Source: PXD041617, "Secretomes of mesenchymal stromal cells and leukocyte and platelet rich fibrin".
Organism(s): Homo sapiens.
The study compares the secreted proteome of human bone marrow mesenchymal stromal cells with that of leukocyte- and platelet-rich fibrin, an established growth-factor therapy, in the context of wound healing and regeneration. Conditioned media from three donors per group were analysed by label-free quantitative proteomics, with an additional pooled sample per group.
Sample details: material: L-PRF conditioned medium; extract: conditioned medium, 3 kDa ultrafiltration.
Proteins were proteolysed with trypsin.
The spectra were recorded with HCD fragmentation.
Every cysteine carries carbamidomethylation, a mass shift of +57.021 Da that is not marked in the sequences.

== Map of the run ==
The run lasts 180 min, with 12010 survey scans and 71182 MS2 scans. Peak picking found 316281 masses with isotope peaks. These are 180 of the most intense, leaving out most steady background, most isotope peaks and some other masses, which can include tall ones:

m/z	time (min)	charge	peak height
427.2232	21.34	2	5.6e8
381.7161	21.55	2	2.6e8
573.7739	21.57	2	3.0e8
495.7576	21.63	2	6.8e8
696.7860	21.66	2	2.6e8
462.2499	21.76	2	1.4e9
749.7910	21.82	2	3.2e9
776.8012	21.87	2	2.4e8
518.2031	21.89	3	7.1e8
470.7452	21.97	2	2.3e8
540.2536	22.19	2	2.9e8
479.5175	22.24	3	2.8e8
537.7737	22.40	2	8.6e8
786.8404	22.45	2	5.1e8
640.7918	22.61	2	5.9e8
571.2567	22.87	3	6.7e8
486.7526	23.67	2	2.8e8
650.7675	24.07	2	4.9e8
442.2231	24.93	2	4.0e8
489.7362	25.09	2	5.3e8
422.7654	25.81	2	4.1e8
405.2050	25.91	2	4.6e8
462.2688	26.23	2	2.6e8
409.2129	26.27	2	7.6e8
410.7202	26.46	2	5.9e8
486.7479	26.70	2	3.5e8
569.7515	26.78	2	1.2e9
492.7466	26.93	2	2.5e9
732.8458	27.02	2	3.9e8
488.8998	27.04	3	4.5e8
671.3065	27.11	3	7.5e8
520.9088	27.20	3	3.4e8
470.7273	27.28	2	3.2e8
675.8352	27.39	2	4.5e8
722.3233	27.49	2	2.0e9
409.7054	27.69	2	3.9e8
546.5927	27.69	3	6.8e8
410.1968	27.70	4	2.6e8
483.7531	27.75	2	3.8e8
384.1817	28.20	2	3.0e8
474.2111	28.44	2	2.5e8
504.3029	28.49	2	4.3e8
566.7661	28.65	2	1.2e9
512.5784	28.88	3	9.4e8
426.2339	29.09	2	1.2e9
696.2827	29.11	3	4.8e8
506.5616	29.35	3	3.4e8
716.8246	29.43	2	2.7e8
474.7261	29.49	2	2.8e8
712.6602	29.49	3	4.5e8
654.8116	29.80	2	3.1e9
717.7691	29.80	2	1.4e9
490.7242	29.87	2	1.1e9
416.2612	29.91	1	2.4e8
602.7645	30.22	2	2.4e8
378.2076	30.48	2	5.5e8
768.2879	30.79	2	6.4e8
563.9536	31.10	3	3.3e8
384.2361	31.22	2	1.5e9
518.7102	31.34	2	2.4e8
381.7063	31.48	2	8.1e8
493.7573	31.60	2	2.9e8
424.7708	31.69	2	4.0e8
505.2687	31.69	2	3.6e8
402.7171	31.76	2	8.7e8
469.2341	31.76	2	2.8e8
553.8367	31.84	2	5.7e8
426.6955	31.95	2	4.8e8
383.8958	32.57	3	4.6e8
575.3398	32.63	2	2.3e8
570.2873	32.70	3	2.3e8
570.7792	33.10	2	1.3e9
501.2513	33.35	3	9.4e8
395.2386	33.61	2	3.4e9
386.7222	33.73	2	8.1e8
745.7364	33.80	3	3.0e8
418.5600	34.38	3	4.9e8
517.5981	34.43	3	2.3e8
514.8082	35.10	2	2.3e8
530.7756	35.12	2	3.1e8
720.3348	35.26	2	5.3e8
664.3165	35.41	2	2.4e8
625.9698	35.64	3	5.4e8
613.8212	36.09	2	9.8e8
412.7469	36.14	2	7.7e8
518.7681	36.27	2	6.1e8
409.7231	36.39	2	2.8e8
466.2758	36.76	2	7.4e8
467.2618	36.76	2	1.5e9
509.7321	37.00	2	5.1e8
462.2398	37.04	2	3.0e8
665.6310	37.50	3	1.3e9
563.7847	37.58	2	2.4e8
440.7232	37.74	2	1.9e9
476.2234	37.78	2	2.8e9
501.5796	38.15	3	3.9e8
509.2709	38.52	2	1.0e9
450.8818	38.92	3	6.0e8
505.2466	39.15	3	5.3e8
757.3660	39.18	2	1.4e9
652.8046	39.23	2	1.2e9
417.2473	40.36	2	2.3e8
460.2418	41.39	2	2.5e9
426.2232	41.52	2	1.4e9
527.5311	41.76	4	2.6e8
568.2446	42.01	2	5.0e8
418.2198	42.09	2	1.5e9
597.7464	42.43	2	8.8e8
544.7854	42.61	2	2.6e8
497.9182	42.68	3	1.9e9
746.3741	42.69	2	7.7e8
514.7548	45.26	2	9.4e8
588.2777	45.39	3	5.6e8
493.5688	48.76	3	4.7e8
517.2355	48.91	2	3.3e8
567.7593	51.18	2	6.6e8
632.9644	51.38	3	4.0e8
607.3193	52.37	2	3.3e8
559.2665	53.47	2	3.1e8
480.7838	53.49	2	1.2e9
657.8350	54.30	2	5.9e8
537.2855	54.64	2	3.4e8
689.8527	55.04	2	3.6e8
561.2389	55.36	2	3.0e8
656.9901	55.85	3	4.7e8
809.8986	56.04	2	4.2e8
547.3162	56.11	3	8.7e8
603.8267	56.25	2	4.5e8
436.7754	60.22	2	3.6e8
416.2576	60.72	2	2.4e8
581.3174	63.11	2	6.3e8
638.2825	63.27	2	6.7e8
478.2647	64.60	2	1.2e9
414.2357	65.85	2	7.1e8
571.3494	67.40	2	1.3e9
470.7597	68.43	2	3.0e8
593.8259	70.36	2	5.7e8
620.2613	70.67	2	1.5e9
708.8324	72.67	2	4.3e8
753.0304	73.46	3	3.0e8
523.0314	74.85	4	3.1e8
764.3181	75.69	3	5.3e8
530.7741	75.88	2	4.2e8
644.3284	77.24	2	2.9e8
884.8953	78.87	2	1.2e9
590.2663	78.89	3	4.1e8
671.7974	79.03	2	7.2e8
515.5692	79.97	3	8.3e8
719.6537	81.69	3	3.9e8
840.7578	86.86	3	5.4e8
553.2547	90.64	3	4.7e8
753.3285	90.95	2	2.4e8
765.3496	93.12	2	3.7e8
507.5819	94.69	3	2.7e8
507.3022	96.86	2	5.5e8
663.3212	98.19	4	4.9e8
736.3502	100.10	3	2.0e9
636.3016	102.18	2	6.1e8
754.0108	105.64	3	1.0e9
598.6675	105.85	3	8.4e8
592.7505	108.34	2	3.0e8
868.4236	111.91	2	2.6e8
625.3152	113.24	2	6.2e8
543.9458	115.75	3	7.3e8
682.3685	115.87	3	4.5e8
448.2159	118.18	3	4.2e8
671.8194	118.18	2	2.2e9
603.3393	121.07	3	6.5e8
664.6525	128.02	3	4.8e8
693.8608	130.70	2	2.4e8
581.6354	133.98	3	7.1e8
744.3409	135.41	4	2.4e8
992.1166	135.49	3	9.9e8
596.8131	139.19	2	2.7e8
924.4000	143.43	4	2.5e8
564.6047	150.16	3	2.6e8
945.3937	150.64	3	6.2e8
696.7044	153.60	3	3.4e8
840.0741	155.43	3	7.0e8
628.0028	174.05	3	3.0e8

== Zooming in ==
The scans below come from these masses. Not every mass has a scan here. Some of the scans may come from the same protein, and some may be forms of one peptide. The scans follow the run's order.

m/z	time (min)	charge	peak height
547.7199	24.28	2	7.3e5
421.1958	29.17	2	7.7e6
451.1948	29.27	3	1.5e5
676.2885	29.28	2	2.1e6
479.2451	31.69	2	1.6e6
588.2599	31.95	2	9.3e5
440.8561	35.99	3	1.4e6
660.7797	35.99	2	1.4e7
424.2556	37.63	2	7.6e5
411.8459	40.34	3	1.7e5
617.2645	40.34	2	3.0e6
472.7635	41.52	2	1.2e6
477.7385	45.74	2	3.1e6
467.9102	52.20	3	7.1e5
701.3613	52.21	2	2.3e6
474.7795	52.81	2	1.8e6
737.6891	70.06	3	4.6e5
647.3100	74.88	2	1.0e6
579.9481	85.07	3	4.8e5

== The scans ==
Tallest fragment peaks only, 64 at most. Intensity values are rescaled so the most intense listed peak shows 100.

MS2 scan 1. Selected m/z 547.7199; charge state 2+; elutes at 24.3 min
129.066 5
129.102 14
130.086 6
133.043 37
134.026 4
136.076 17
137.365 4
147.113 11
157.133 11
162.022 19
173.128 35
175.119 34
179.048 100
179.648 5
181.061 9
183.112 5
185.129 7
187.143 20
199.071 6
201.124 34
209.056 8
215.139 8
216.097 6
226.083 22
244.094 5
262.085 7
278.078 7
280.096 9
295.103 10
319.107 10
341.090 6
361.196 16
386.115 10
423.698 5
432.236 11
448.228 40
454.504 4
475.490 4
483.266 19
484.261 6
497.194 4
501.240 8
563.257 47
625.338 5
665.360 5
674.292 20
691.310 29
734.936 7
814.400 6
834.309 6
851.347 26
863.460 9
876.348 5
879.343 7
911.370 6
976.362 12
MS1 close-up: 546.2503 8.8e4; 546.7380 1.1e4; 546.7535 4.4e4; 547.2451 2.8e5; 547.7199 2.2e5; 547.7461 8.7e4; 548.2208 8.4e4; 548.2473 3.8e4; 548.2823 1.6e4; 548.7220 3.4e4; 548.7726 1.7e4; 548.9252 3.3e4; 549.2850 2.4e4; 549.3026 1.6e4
ID: ENCQDSWR [near certain]
Protein: 6-phosphogluconate dehydrogenase, decarboxylating (PGD, P52209)
Annotation: 175.12 y(1), 361.20 y(2), 448.23 y(3), 563.26 y(4), 691.31 y(5), 851.35 y(6), 244.09 b(2), 674.29 y(5)-NH3, 834.31 y(6)-NH3, 226.08 b(2)-H2O, 386.12 b(3)-H2O, 216.10 a(2), 133.04 imm. C(cam)

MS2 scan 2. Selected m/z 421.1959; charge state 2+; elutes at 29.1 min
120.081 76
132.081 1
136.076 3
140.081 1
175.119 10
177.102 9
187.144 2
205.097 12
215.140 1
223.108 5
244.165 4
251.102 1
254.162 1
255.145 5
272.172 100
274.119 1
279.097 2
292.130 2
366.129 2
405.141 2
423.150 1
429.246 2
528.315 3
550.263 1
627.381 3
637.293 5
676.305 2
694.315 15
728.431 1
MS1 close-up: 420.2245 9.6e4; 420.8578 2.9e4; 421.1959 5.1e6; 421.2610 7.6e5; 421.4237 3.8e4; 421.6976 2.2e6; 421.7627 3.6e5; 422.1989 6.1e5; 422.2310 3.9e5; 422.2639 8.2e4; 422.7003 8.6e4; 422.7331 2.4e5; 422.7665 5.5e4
ID: FGSYDPR [near certain]
Protein: Cathepsin G (CTSG, P08311)
Annotation: 175.12 y(1), 272.17 y(2), 550.26 y(4), 637.29 y(5), 694.32 y(6), 205.10 b(2), 292.13 b(3), 254.16 y(2)-H2O, 255.15 y(2)-NH3, 676.31 y(6)-H2O, 274.12 b(3)-H2O, 177.10 a(2), 223.11 internal-SY-CO, 251.10 internal-SY, 279.10 internal-YD, 366.13 internal-SYD, 423.15 internal-GSYD, 120.08 imm. F, 136.08 imm. Y

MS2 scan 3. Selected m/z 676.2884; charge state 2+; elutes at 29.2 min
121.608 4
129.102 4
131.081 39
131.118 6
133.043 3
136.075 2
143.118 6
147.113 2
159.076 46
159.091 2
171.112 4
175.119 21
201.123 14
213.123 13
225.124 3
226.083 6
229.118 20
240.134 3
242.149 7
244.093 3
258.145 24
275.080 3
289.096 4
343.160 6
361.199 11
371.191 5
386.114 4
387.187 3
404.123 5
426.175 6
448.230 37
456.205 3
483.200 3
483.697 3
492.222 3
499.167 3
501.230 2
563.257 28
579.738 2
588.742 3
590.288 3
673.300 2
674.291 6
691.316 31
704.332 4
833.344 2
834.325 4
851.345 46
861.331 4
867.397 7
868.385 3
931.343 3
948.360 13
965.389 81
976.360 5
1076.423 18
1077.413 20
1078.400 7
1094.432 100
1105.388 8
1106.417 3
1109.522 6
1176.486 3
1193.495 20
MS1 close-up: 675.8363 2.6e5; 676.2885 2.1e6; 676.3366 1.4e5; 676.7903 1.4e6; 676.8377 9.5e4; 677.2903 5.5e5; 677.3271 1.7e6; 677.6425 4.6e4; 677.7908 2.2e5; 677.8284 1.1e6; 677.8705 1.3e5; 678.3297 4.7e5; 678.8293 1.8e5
Against scan 1, this peptide measures about 257.14 Da heavier. Recurring here: that scan's y(1), y(2), y(3), y(4), y(5) and y(6). Shifted by that mass: that scan's b(2) to 501.23 (b(5) here).
ID: SAVENCQDSWR [near certain]
Protein: 6-phosphogluconate dehydrogenase, decarboxylating (PGD, P52209)
Annotation: 175.12 y(1), 361.20 y(2), 448.23 y(3), 563.26 y(4), 691.32 y(5), 851.35 y(6), 426.18 y(6)++, 965.39 y(7), 483.20 y(7)++, 1094.43 y(8), 1193.50 y(9), 159.08 b(2), 258.15 b(3), 387.19 b(4), 501.23 b(5), 673.30 y(5)-H2O, 674.29 y(5)-NH3, 833.34 y(6)-H2O, 834.33 y(6)-NH3, 948.36 y(7)-NH3, 1076.42 y(8)-H2O, 1077.41 y(8)-NH3, 588.74 y(9)-NH3++, 240.13 b(3)-H2O, 131.08 a(2), 143.12 internal-AV-CO, 171.11 internal-AV, 201.12 internal-VE-CO, 226.08 internal-EN-H2O, 229.12 internal-VE, 244.09 internal-EN, 275.08 internal-NC, 289.10 internal-CQ, 343.16 internal-VEN, 386.11 internal-ENC-H2O, 404.12 internal-ENC, 133.04 imm. C(cam), 159.09 imm. W, 483.70 y(7)++ iso1

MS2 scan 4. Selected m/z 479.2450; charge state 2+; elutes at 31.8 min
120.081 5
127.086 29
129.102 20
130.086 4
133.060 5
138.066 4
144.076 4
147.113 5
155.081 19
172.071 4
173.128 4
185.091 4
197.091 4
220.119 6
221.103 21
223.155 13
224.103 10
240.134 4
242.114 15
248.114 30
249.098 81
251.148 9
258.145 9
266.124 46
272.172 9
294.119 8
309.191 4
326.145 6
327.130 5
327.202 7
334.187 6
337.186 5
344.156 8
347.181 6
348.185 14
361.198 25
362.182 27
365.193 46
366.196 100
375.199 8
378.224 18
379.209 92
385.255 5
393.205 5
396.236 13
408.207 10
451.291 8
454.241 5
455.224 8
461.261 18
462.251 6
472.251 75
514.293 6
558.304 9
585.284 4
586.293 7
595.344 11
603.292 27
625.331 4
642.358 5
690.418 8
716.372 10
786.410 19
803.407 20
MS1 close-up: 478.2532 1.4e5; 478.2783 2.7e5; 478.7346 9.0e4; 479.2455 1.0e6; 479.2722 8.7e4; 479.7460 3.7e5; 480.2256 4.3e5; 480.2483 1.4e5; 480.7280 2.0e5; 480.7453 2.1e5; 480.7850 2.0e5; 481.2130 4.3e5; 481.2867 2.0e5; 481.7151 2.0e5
ID: GPSLMPGGNK [near certain]
Protein: 6-phosphogluconate dehydrogenase, decarboxylating (PGD, P52209)
Annotation: 147.11 y(1), 375.20 y(4), 472.25 y(5), 603.29 y(6), 716.37 y(7), 803.41 y(8), 155.08 b(2), 242.11 b(3), 129.10 y(1)-H2O, 130.09 y(1)-NH3, 455.22 y(5)-NH3, 393.21 y(8)-H2O++, 224.10 b(3)-H2O, 337.19 b(4)-H2O, 127.09 a(2), 326.15 internal-PGGN

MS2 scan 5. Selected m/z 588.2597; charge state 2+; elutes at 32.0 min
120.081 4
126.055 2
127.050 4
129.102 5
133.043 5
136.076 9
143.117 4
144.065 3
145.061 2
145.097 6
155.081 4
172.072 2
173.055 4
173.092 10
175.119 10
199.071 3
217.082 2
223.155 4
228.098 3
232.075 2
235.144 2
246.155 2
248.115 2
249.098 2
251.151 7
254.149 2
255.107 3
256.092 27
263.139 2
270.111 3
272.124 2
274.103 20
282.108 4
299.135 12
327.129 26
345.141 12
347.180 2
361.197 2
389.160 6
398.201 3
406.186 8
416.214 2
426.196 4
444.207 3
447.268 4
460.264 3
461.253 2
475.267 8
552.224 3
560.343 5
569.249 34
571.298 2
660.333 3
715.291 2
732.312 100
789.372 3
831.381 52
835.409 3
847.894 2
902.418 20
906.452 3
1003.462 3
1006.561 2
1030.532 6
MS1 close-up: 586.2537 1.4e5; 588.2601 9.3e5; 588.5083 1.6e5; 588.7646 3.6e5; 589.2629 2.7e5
ID: GDTAVYYCAR [near certain]
Protein: Immunoglobulin heavy variable 3-13 (IGHV3-13, P01766)
Annotation: 175.12 y(1), 246.16 y(2), 406.19 y(3), 569.25 y(4), 732.31 y(5), 831.38 y(6), 902.42 y(7), 1003.46 y(8), 173.06 b(2), 274.10 b(3), 345.14 b(4), 444.21 b(5), 389.16 y(3)-NH3, 552.22 y(4)-NH3, 715.29 y(5)-NH3, 256.09 b(3)-H2O, 327.13 b(4)-H2O, 426.20 b(5)-H2O, 145.06 a(2), 416.21 a(5), 145.10 internal-TA-CO, 155.08 internal-TA-H2O, 173.09 internal-TA, 199.07 internal-DT-H2O, 217.08 internal-DT, 232.08 internal-CA, 235.14 internal-VY-CO, 263.14 internal-VY, 133.04 imm. C(cam), 136.08 imm. Y

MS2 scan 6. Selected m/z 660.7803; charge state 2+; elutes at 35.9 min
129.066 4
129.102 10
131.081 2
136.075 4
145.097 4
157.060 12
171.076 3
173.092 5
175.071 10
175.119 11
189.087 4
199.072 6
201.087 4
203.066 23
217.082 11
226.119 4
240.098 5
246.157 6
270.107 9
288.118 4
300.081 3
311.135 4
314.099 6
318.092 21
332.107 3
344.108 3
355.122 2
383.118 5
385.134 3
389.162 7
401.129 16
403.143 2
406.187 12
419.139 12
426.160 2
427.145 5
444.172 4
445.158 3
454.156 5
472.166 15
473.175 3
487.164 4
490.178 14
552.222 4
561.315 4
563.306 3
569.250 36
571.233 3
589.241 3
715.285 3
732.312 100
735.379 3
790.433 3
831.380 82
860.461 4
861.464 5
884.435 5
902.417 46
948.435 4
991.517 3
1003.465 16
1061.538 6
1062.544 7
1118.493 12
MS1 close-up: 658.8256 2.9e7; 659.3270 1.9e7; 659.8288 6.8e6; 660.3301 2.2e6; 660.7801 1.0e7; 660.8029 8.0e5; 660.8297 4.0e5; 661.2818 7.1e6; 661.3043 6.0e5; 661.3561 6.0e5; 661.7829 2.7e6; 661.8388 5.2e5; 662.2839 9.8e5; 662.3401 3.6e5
ID: SDDTAVYYCAR [near certain]
Protein: Immunoglobulin heavy variable 1-18 (IGHV1-18, A0A0C4DH31) (or a close relative)
Annotation: 175.12 y(1), 246.16 y(2), 406.19 y(3), 569.25 y(4), 732.31 y(5), 831.38 y(6), 902.42 y(7), 1003.47 y(8), 1118.49 y(9), 203.07 b(2), 318.09 b(3), 419.14 b(4), 490.18 b(5), 589.24 b(6), 389.16 y(3)-NH3, 552.22 y(4)-NH3, 715.29 y(5)-NH3, 300.08 b(3)-H2O, 401.13 b(4)-H2O, 472.17 b(5)-H2O, 571.23 b(6)-H2O, 175.07 a(2), 145.10 internal-TA-CO, 173.09 internal-TA, 189.09 internal-DT-CO, 199.07 internal-DT-H2O, 217.08 internal-DT, 270.11 internal-DTA-H2O, 288.12 internal-DTA, 314.10 internal-DDT-H2O, 332.11 internal-DDT, 403.14 internal-DDTA, 487.16 internal-YYC, 136.08 imm. Y

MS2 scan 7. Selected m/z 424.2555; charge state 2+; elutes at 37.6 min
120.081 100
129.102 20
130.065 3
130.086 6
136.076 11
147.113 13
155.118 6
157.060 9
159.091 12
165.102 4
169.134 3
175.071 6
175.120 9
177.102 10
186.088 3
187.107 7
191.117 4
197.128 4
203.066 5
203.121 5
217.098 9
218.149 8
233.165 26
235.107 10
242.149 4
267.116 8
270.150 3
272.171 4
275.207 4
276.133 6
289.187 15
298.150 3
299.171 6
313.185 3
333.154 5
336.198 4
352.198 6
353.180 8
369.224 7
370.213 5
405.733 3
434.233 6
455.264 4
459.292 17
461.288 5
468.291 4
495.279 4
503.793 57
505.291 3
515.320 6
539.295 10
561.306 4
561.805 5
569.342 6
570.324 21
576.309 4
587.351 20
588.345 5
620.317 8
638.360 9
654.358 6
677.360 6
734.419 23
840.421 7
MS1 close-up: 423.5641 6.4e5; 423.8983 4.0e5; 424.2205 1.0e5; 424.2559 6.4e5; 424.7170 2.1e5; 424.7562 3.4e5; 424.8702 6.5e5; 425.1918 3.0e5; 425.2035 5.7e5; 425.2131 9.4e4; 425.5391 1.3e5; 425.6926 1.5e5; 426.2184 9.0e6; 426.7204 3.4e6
ID: IFQGIAAK [near certain]
Protein: 6-phosphogluconate dehydrogenase, decarboxylating (PGD, P52209)
Annotation: 147.11 y(1), 218.15 y(2), 289.19 y(3), 459.29 y(5), 587.35 y(6), 734.42 y(7), 129.10 y(1)-H2O, 130.09 y(1)-NH3, 570.32 y(6)-NH3, 233.17 a(2), 242.15 internal-GIA, 299.17 internal-QGI, 313.19 internal-GIAA, 333.15 internal-FQG, 120.08 imm. F

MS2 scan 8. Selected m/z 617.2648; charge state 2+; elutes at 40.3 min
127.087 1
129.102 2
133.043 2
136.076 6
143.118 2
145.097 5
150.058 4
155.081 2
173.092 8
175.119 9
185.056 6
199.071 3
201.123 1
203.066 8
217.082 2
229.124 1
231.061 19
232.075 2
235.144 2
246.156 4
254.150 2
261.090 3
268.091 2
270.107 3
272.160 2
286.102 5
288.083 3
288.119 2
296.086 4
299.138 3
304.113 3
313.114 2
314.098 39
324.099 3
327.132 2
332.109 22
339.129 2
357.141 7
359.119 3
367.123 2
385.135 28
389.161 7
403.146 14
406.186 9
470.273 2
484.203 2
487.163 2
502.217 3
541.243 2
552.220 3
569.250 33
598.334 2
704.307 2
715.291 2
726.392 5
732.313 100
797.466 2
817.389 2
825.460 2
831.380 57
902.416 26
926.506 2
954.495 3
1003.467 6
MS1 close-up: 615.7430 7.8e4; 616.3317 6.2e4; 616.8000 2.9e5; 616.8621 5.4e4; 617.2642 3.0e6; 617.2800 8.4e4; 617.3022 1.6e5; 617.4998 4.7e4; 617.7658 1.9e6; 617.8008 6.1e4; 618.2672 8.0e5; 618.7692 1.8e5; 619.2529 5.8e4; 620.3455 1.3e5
Against scan 6, the neutral mass is about 87.03 Da lighter. The peaks in common include that scan's y(1), y(2), y(3), y(4), y(5), y(6), y(7) and y(8). Shifted by that mass: that scan's b(3) to 231.06 (b(2) here), b(4) to 332.11 (b(3) here), b(5) to 403.15 (b(4) here), b(6) to 502.22 (b(5) here).
ID: DDTAVYYCAR [near certain]
Protein: Immunoglobulin heavy variable 1-18 (IGHV1-18, A0A0C4DH31) (or a close relative)
Annotation: 175.12 y(1), 246.16 y(2), 406.19 y(3), 569.25 y(4), 732.31 y(5), 831.38 y(6), 902.42 y(7), 1003.47 y(8), 231.06 b(2), 332.11 b(3), 403.15 b(4), 502.22 b(5), 389.16 y(3)-NH3, 552.22 y(4)-NH3, 715.29 y(5)-NH3, 314.10 b(3)-H2O, 385.14 b(4)-H2O, 484.20 b(5)-H2O, 203.07 a(2), 304.11 a(3), 145.10 internal-TA-CO, 155.08 internal-TA-H2O, 173.09 internal-TA, 199.07 internal-DT-H2O, 217.08 internal-DT, 232.08 internal-CA, 254.15 internal-TAV-H2O, 270.11 internal-DTA-H2O, 272.16 internal-TAV, 288.12 internal-DTA, 299.14 internal-YY-CO, 324.10 internal-YC, 327.13 internal-YY, 487.16 internal-YYC, 133.04 imm. C(cam), 136.08 imm. Y

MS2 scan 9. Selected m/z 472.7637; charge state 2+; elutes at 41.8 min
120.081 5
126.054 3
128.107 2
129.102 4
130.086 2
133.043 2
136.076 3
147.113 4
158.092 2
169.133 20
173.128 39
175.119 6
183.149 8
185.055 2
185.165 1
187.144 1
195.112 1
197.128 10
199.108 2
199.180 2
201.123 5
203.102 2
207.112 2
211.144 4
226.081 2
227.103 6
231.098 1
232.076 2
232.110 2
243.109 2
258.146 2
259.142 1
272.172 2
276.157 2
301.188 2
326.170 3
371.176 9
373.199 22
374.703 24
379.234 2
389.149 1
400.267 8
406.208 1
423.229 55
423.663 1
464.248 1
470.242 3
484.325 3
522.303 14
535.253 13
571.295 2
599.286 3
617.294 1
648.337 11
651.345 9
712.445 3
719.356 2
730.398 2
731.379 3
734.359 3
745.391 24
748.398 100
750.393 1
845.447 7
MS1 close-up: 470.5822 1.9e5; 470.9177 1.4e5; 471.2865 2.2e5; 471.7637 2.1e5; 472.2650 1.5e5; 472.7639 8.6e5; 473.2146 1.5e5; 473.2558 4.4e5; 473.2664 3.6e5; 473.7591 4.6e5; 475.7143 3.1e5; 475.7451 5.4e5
ID: VPPEVFTR [near certain]
Protein: Cathepsin G (CTSG, P08311)
Annotation: 175.12 y(1), 522.30 y(4), 651.35 y(5), 748.40 y(6), 374.70 y(6)++, 845.45 y(7), 197.13 b(2), 158.09 y(1)-NH3, 259.14 y(2)-NH3, 406.21 y(3)-NH3, 731.38 y(6)-NH3, 169.13 a(2), 464.25 precursor-NH3++, 195.11 internal-PP, 199.11 internal-PE-CO, 227.10 internal-PE, 326.17 internal-PEV, 120.08 imm. F

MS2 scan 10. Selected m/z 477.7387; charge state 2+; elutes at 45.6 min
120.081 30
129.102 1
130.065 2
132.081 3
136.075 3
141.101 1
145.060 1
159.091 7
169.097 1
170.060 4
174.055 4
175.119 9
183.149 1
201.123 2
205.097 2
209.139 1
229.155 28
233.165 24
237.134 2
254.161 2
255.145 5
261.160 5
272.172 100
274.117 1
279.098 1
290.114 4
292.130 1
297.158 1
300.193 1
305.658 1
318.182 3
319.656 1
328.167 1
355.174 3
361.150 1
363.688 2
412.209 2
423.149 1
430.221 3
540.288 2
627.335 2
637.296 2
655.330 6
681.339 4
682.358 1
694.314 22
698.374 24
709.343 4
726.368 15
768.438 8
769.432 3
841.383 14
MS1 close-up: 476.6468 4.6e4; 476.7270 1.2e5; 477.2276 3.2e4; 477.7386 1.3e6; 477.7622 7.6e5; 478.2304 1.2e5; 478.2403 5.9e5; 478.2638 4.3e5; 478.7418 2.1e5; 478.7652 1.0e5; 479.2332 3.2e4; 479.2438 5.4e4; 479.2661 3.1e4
Compared with scan 2, the neutral mass is about 113.09 Da heavier. Shared peaks include that scan's y(1), y(2), y(5) and y(6). Moved by the same mass: that scan's b(2) to 318.18 (b(3) here).
ID: IFGSYDPR [near certain]
Protein: Cathepsin G (CTSG, P08311)
Annotation: 175.12 y(1), 272.17 y(2), 637.30 y(5), 694.31 y(6), 841.38 y(7), 261.16 b(2), 318.18 b(3), 254.16 y(2)-H2O, 255.15 y(2)-NH3, 233.17 a(2), 145.06 internal-GS, 205.10 internal-FG, 274.12 internal-FGS-H2O, 279.10 internal-YD, 292.13 internal-FGS, 423.15 internal-GSYD, 120.08 imm. F, 136.08 imm. Y

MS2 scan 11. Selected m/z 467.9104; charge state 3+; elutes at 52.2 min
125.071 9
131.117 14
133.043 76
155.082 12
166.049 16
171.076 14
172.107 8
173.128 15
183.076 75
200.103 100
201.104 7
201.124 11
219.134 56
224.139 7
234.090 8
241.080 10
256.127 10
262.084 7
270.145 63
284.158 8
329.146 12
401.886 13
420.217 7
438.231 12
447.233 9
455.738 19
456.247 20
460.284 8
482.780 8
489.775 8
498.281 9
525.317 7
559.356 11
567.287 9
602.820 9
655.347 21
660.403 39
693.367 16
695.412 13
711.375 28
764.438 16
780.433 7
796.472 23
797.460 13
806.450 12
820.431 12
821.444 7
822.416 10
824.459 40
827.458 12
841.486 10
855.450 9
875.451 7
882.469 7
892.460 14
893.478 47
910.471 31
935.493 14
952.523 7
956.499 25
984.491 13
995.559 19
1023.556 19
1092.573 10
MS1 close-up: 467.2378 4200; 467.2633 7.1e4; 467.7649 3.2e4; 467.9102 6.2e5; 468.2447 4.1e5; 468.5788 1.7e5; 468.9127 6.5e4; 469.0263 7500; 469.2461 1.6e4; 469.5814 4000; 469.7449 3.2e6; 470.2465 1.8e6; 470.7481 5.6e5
ID: AQEGLRPGTLCTV [near certain]
Protein: Cathepsin G (CTSG, P08311)
Annotation: 219.13 y(2), 200.10 b(2), 329.15 b(3), 655.35 b(6), 910.47 b(9), 455.74 b(9)++, 1023.56 b(10), 201.12 y(2)-H2O, 183.08 b(2)-NH3, 892.46 b(9)-H2O, 447.23 b(9)-NH3++, 172.11 a(2), 995.56 a(10), 256.13 internal-PGT, 133.04 imm. C(cam)

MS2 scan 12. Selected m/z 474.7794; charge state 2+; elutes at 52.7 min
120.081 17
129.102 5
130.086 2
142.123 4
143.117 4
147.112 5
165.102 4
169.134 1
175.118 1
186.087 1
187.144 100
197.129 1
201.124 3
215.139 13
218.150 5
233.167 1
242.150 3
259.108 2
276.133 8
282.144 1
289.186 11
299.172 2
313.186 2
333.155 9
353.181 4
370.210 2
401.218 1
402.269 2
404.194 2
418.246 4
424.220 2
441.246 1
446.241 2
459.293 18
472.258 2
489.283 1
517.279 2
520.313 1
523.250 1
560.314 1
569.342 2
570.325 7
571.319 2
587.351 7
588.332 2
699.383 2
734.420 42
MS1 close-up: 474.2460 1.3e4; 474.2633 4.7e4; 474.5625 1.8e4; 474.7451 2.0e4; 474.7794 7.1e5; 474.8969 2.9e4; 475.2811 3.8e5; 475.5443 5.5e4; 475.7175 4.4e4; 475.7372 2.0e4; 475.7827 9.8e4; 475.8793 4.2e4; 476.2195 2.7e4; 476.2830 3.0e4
Compared with scan 7, this peptide measures about 101.05 Da heavier. Shared peaks include scan 7's y(1), y(2), y(3), y(5), y(6) and y(7).
ID: TIFQGIAAK [near certain]
Protein: 6-phosphogluconate dehydrogenase, decarboxylating (PGD, P52209)
Annotation: 147.11 y(1), 218.15 y(2), 289.19 y(3), 402.27 y(4), 459.29 y(5), 587.35 y(6), 734.42 y(7), 215.14 b(2), 129.10 y(1)-H2O, 130.09 y(1)-NH3, 201.12 y(2)-NH3, 570.33 y(6)-NH3, 197.13 b(2)-H2O, 472.26 b(4)-H2O, 187.14 a(2), 186.09 internal-QG, 242.15 internal-GIA, 276.13 internal-FQ, 299.17 internal-QGI, 313.19 internal-GIAA, 333.16 internal-FQG, 370.21 internal-QGIA, 446.24 internal-IFQG, 120.08 imm. F

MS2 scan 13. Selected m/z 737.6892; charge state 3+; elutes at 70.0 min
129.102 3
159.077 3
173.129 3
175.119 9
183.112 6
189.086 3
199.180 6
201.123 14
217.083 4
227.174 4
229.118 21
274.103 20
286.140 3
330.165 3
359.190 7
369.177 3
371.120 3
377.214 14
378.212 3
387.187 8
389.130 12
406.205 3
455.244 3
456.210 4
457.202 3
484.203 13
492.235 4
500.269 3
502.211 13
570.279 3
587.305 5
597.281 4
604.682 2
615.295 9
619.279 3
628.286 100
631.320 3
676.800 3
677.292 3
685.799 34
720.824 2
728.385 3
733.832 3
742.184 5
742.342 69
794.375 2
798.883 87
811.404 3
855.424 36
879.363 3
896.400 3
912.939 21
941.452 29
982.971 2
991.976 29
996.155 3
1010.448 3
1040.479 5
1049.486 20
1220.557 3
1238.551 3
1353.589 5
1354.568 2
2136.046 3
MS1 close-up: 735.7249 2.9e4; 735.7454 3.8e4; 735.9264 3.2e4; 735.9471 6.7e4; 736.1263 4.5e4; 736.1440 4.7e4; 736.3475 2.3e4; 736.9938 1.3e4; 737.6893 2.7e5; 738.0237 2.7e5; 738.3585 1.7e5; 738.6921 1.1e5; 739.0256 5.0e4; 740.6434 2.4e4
ID: LDTGDIIIDGGNSEYRDTTR [near certain]
Protein: 6-phosphogluconate dehydrogenase, decarboxylating (PGD, P52209)
Annotation: 175.12 y(1), 377.21 y(3), 492.24 y(4), 811.40 y(6), 406.21 y(6)++, 628.29 y(11)++, 685.80 y(12)++, 742.34 y(13)++, 798.88 y(14)++, 855.42 y(15)++, 912.94 y(16)++, 941.45 y(17)++, 991.98 y(18)++, 1049.49 y(19)++, 229.12 b(2), 330.17 b(3), 387.19 b(4), 502.21 b(5), 615.30 b(6), 728.39 b(7), 631.32 y(5)-NH3, 794.38 y(6)-NH3, 1010.45 y(8)-NH3, 619.28 y(11)-H2O++, 676.80 y(12)-H2O++, 677.29 y(12)-NH3++, 733.83 y(13)-NH3++, 982.97 y(18)-H2O++, 1040.48 y(19)-H2O++, 369.18 b(4)-H2O, 484.20 b(5)-H2O, 201.12 a(2), 359.19 a(4), 587.31 a(6), 159.08 internal-TG, 189.09 internal-DT-CO, 199.18 internal-II-CO, 217.08 internal-DT, 227.17 internal-II, 274.10 internal-DTG, 286.14 internal-GDI, 389.13 internal-DTGD

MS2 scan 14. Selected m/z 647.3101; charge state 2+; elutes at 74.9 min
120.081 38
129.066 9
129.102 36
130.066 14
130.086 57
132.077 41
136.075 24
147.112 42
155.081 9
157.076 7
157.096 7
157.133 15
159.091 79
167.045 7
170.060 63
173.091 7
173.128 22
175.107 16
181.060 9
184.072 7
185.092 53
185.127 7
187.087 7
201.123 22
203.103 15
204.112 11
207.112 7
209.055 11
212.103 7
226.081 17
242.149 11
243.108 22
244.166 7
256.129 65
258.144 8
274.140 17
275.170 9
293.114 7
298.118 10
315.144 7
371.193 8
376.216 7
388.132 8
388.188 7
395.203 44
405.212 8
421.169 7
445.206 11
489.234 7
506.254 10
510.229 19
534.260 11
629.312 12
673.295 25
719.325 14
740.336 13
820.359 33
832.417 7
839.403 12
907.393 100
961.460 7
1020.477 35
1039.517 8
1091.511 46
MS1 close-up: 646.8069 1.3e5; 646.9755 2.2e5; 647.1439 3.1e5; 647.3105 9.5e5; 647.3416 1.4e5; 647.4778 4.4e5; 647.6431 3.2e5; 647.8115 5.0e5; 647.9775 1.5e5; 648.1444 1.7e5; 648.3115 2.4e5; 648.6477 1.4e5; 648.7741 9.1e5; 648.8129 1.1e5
ID: TTALSFYDGYR [near certain]
Protein: 6-phosphogluconate dehydrogenase, decarboxylating (PGD, P52209)
Annotation: 395.20 y(3), 510.23 y(4), 673.30 y(5), 820.36 y(6), 907.39 y(7), 1020.48 y(8), 1091.51 y(9), 203.10 b(2), 274.14 b(3), 185.09 b(2)-H2O, 256.13 b(3)-H2O, 175.11 a(2), 155.08 internal-TA-H2O, 157.13 internal-AL-CO, 173.09 internal-TA, 173.13 internal-LS-CO, 185.13 internal-AL, 201.12 internal-LS, 120.08 imm. F, 136.08 imm. Y

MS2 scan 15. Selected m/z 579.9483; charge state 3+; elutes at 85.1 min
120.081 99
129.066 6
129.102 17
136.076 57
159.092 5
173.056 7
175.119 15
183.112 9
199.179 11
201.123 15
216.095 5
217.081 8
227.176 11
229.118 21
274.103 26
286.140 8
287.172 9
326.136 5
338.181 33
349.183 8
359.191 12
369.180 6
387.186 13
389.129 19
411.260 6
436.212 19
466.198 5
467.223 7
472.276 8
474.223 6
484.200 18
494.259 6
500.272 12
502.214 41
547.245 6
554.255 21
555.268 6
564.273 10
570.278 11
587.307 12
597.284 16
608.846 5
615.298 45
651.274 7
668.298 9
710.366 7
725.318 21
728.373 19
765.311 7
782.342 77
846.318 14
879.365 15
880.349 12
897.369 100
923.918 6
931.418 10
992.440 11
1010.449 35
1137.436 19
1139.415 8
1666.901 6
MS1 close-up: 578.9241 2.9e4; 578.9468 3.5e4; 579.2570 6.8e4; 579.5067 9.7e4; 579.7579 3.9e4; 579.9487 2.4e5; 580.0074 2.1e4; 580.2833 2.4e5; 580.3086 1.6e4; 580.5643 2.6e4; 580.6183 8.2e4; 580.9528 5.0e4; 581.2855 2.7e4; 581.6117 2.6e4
Compared with scan 13, the neutral mass is about 473.22 Da lighter. Recurring here: that scan's b(2), b(4), b(5), b(6), b(7) and y(1). Shifted by that mass: scan 13's y(6) to 338.18 (y(2) here).
ID: LDTGDIIIDGGNSEYR [near certain]
Protein: 6-phosphogluconate dehydrogenase, decarboxylating (PGD, P52209)
Annotation: 175.12 y(1), 338.18 y(2), 467.22 y(3), 554.26 y(4), 668.30 y(5), 725.32 y(6), 782.34 y(7), 897.37 y(8), 1010.45 y(9), 229.12 b(2), 387.19 b(4), 502.21 b(5), 615.30 b(6), 728.37 b(7), 651.27 y(5)-NH3, 326.14 y(5)-NH3++, 765.31 y(7)-NH3, 879.37 y(8)-H2O, 880.35 y(8)-NH3, 992.44 y(9)-H2O, 369.18 b(4)-H2O, 484.20 b(5)-H2O, 597.28 b(6)-H2O, 710.37 b(7)-H2O, 201.12 a(2), 359.19 a(4), 587.31 a(6), 173.06 internal-GD, 199.18 internal-II-CO, 217.08 internal-DT, 227.18 internal-II, 274.10 internal-DTG, 286.14 internal-GDI, 389.13 internal-DTGD, 136.08 imm. Y

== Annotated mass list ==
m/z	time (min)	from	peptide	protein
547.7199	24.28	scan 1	ENCQDSWR	PGD
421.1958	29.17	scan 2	FGSYDPR	CTSG
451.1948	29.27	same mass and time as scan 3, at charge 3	SAVENCQDSWR	PGD
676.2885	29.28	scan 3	SAVENCQDSWR	PGD
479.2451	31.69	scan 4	GPSLMPGGNK	PGD
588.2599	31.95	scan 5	GDTAVYYCAR	IGHV3-13
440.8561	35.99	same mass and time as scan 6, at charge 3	SDDTAVYYCAR	IGHV1-18 (or a close relative)
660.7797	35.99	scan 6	SDDTAVYYCAR	IGHV1-18 (or a close relative)
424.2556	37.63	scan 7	IFQGIAAK	PGD
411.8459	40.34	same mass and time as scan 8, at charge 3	DDTAVYYCAR	IGHV1-18 (or a close relative)
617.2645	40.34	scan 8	DDTAVYYCAR	IGHV1-18 (or a close relative)
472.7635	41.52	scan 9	VPPEVFTR	CTSG
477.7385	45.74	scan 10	IFGSYDPR	CTSG
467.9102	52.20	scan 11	AQEGLRPGTLCTV	CTSG
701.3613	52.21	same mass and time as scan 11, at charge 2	AQEGLRPGTLCTV	CTSG
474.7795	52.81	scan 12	TIFQGIAAK	PGD
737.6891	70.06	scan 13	LDTGDIIIDGGNSEYRDTTR	PGD
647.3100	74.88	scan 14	TTALSFYDGYR	PGD
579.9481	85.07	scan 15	LDTGDIIIDGGNSEYR	PGD

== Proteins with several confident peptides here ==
- Scans 1, 3, 4, 7, 12, 13, 14 and 15: 8 peptides of 6-phosphogluconate dehydrogenase, decarboxylating (PGD, P52209). These scans cover residues 92-111, 138-147, 155-163, 397-407 and 424-434 of its 483 residues.
- Scans 2, 9, 10 and 11: 4 peptides of Cathepsin G (CTSG, P08311). These scans cover residues 132-144, 175-182 and 223-230 of its 255 residues.
- Scans 6 and 8: 2 peptides of Immunoglobulin heavy variable 1-18 (IGHV1-18, A0A0C4DH31). These scans cover residues 107-117 of its 117 residues. Each could also come from a close relative.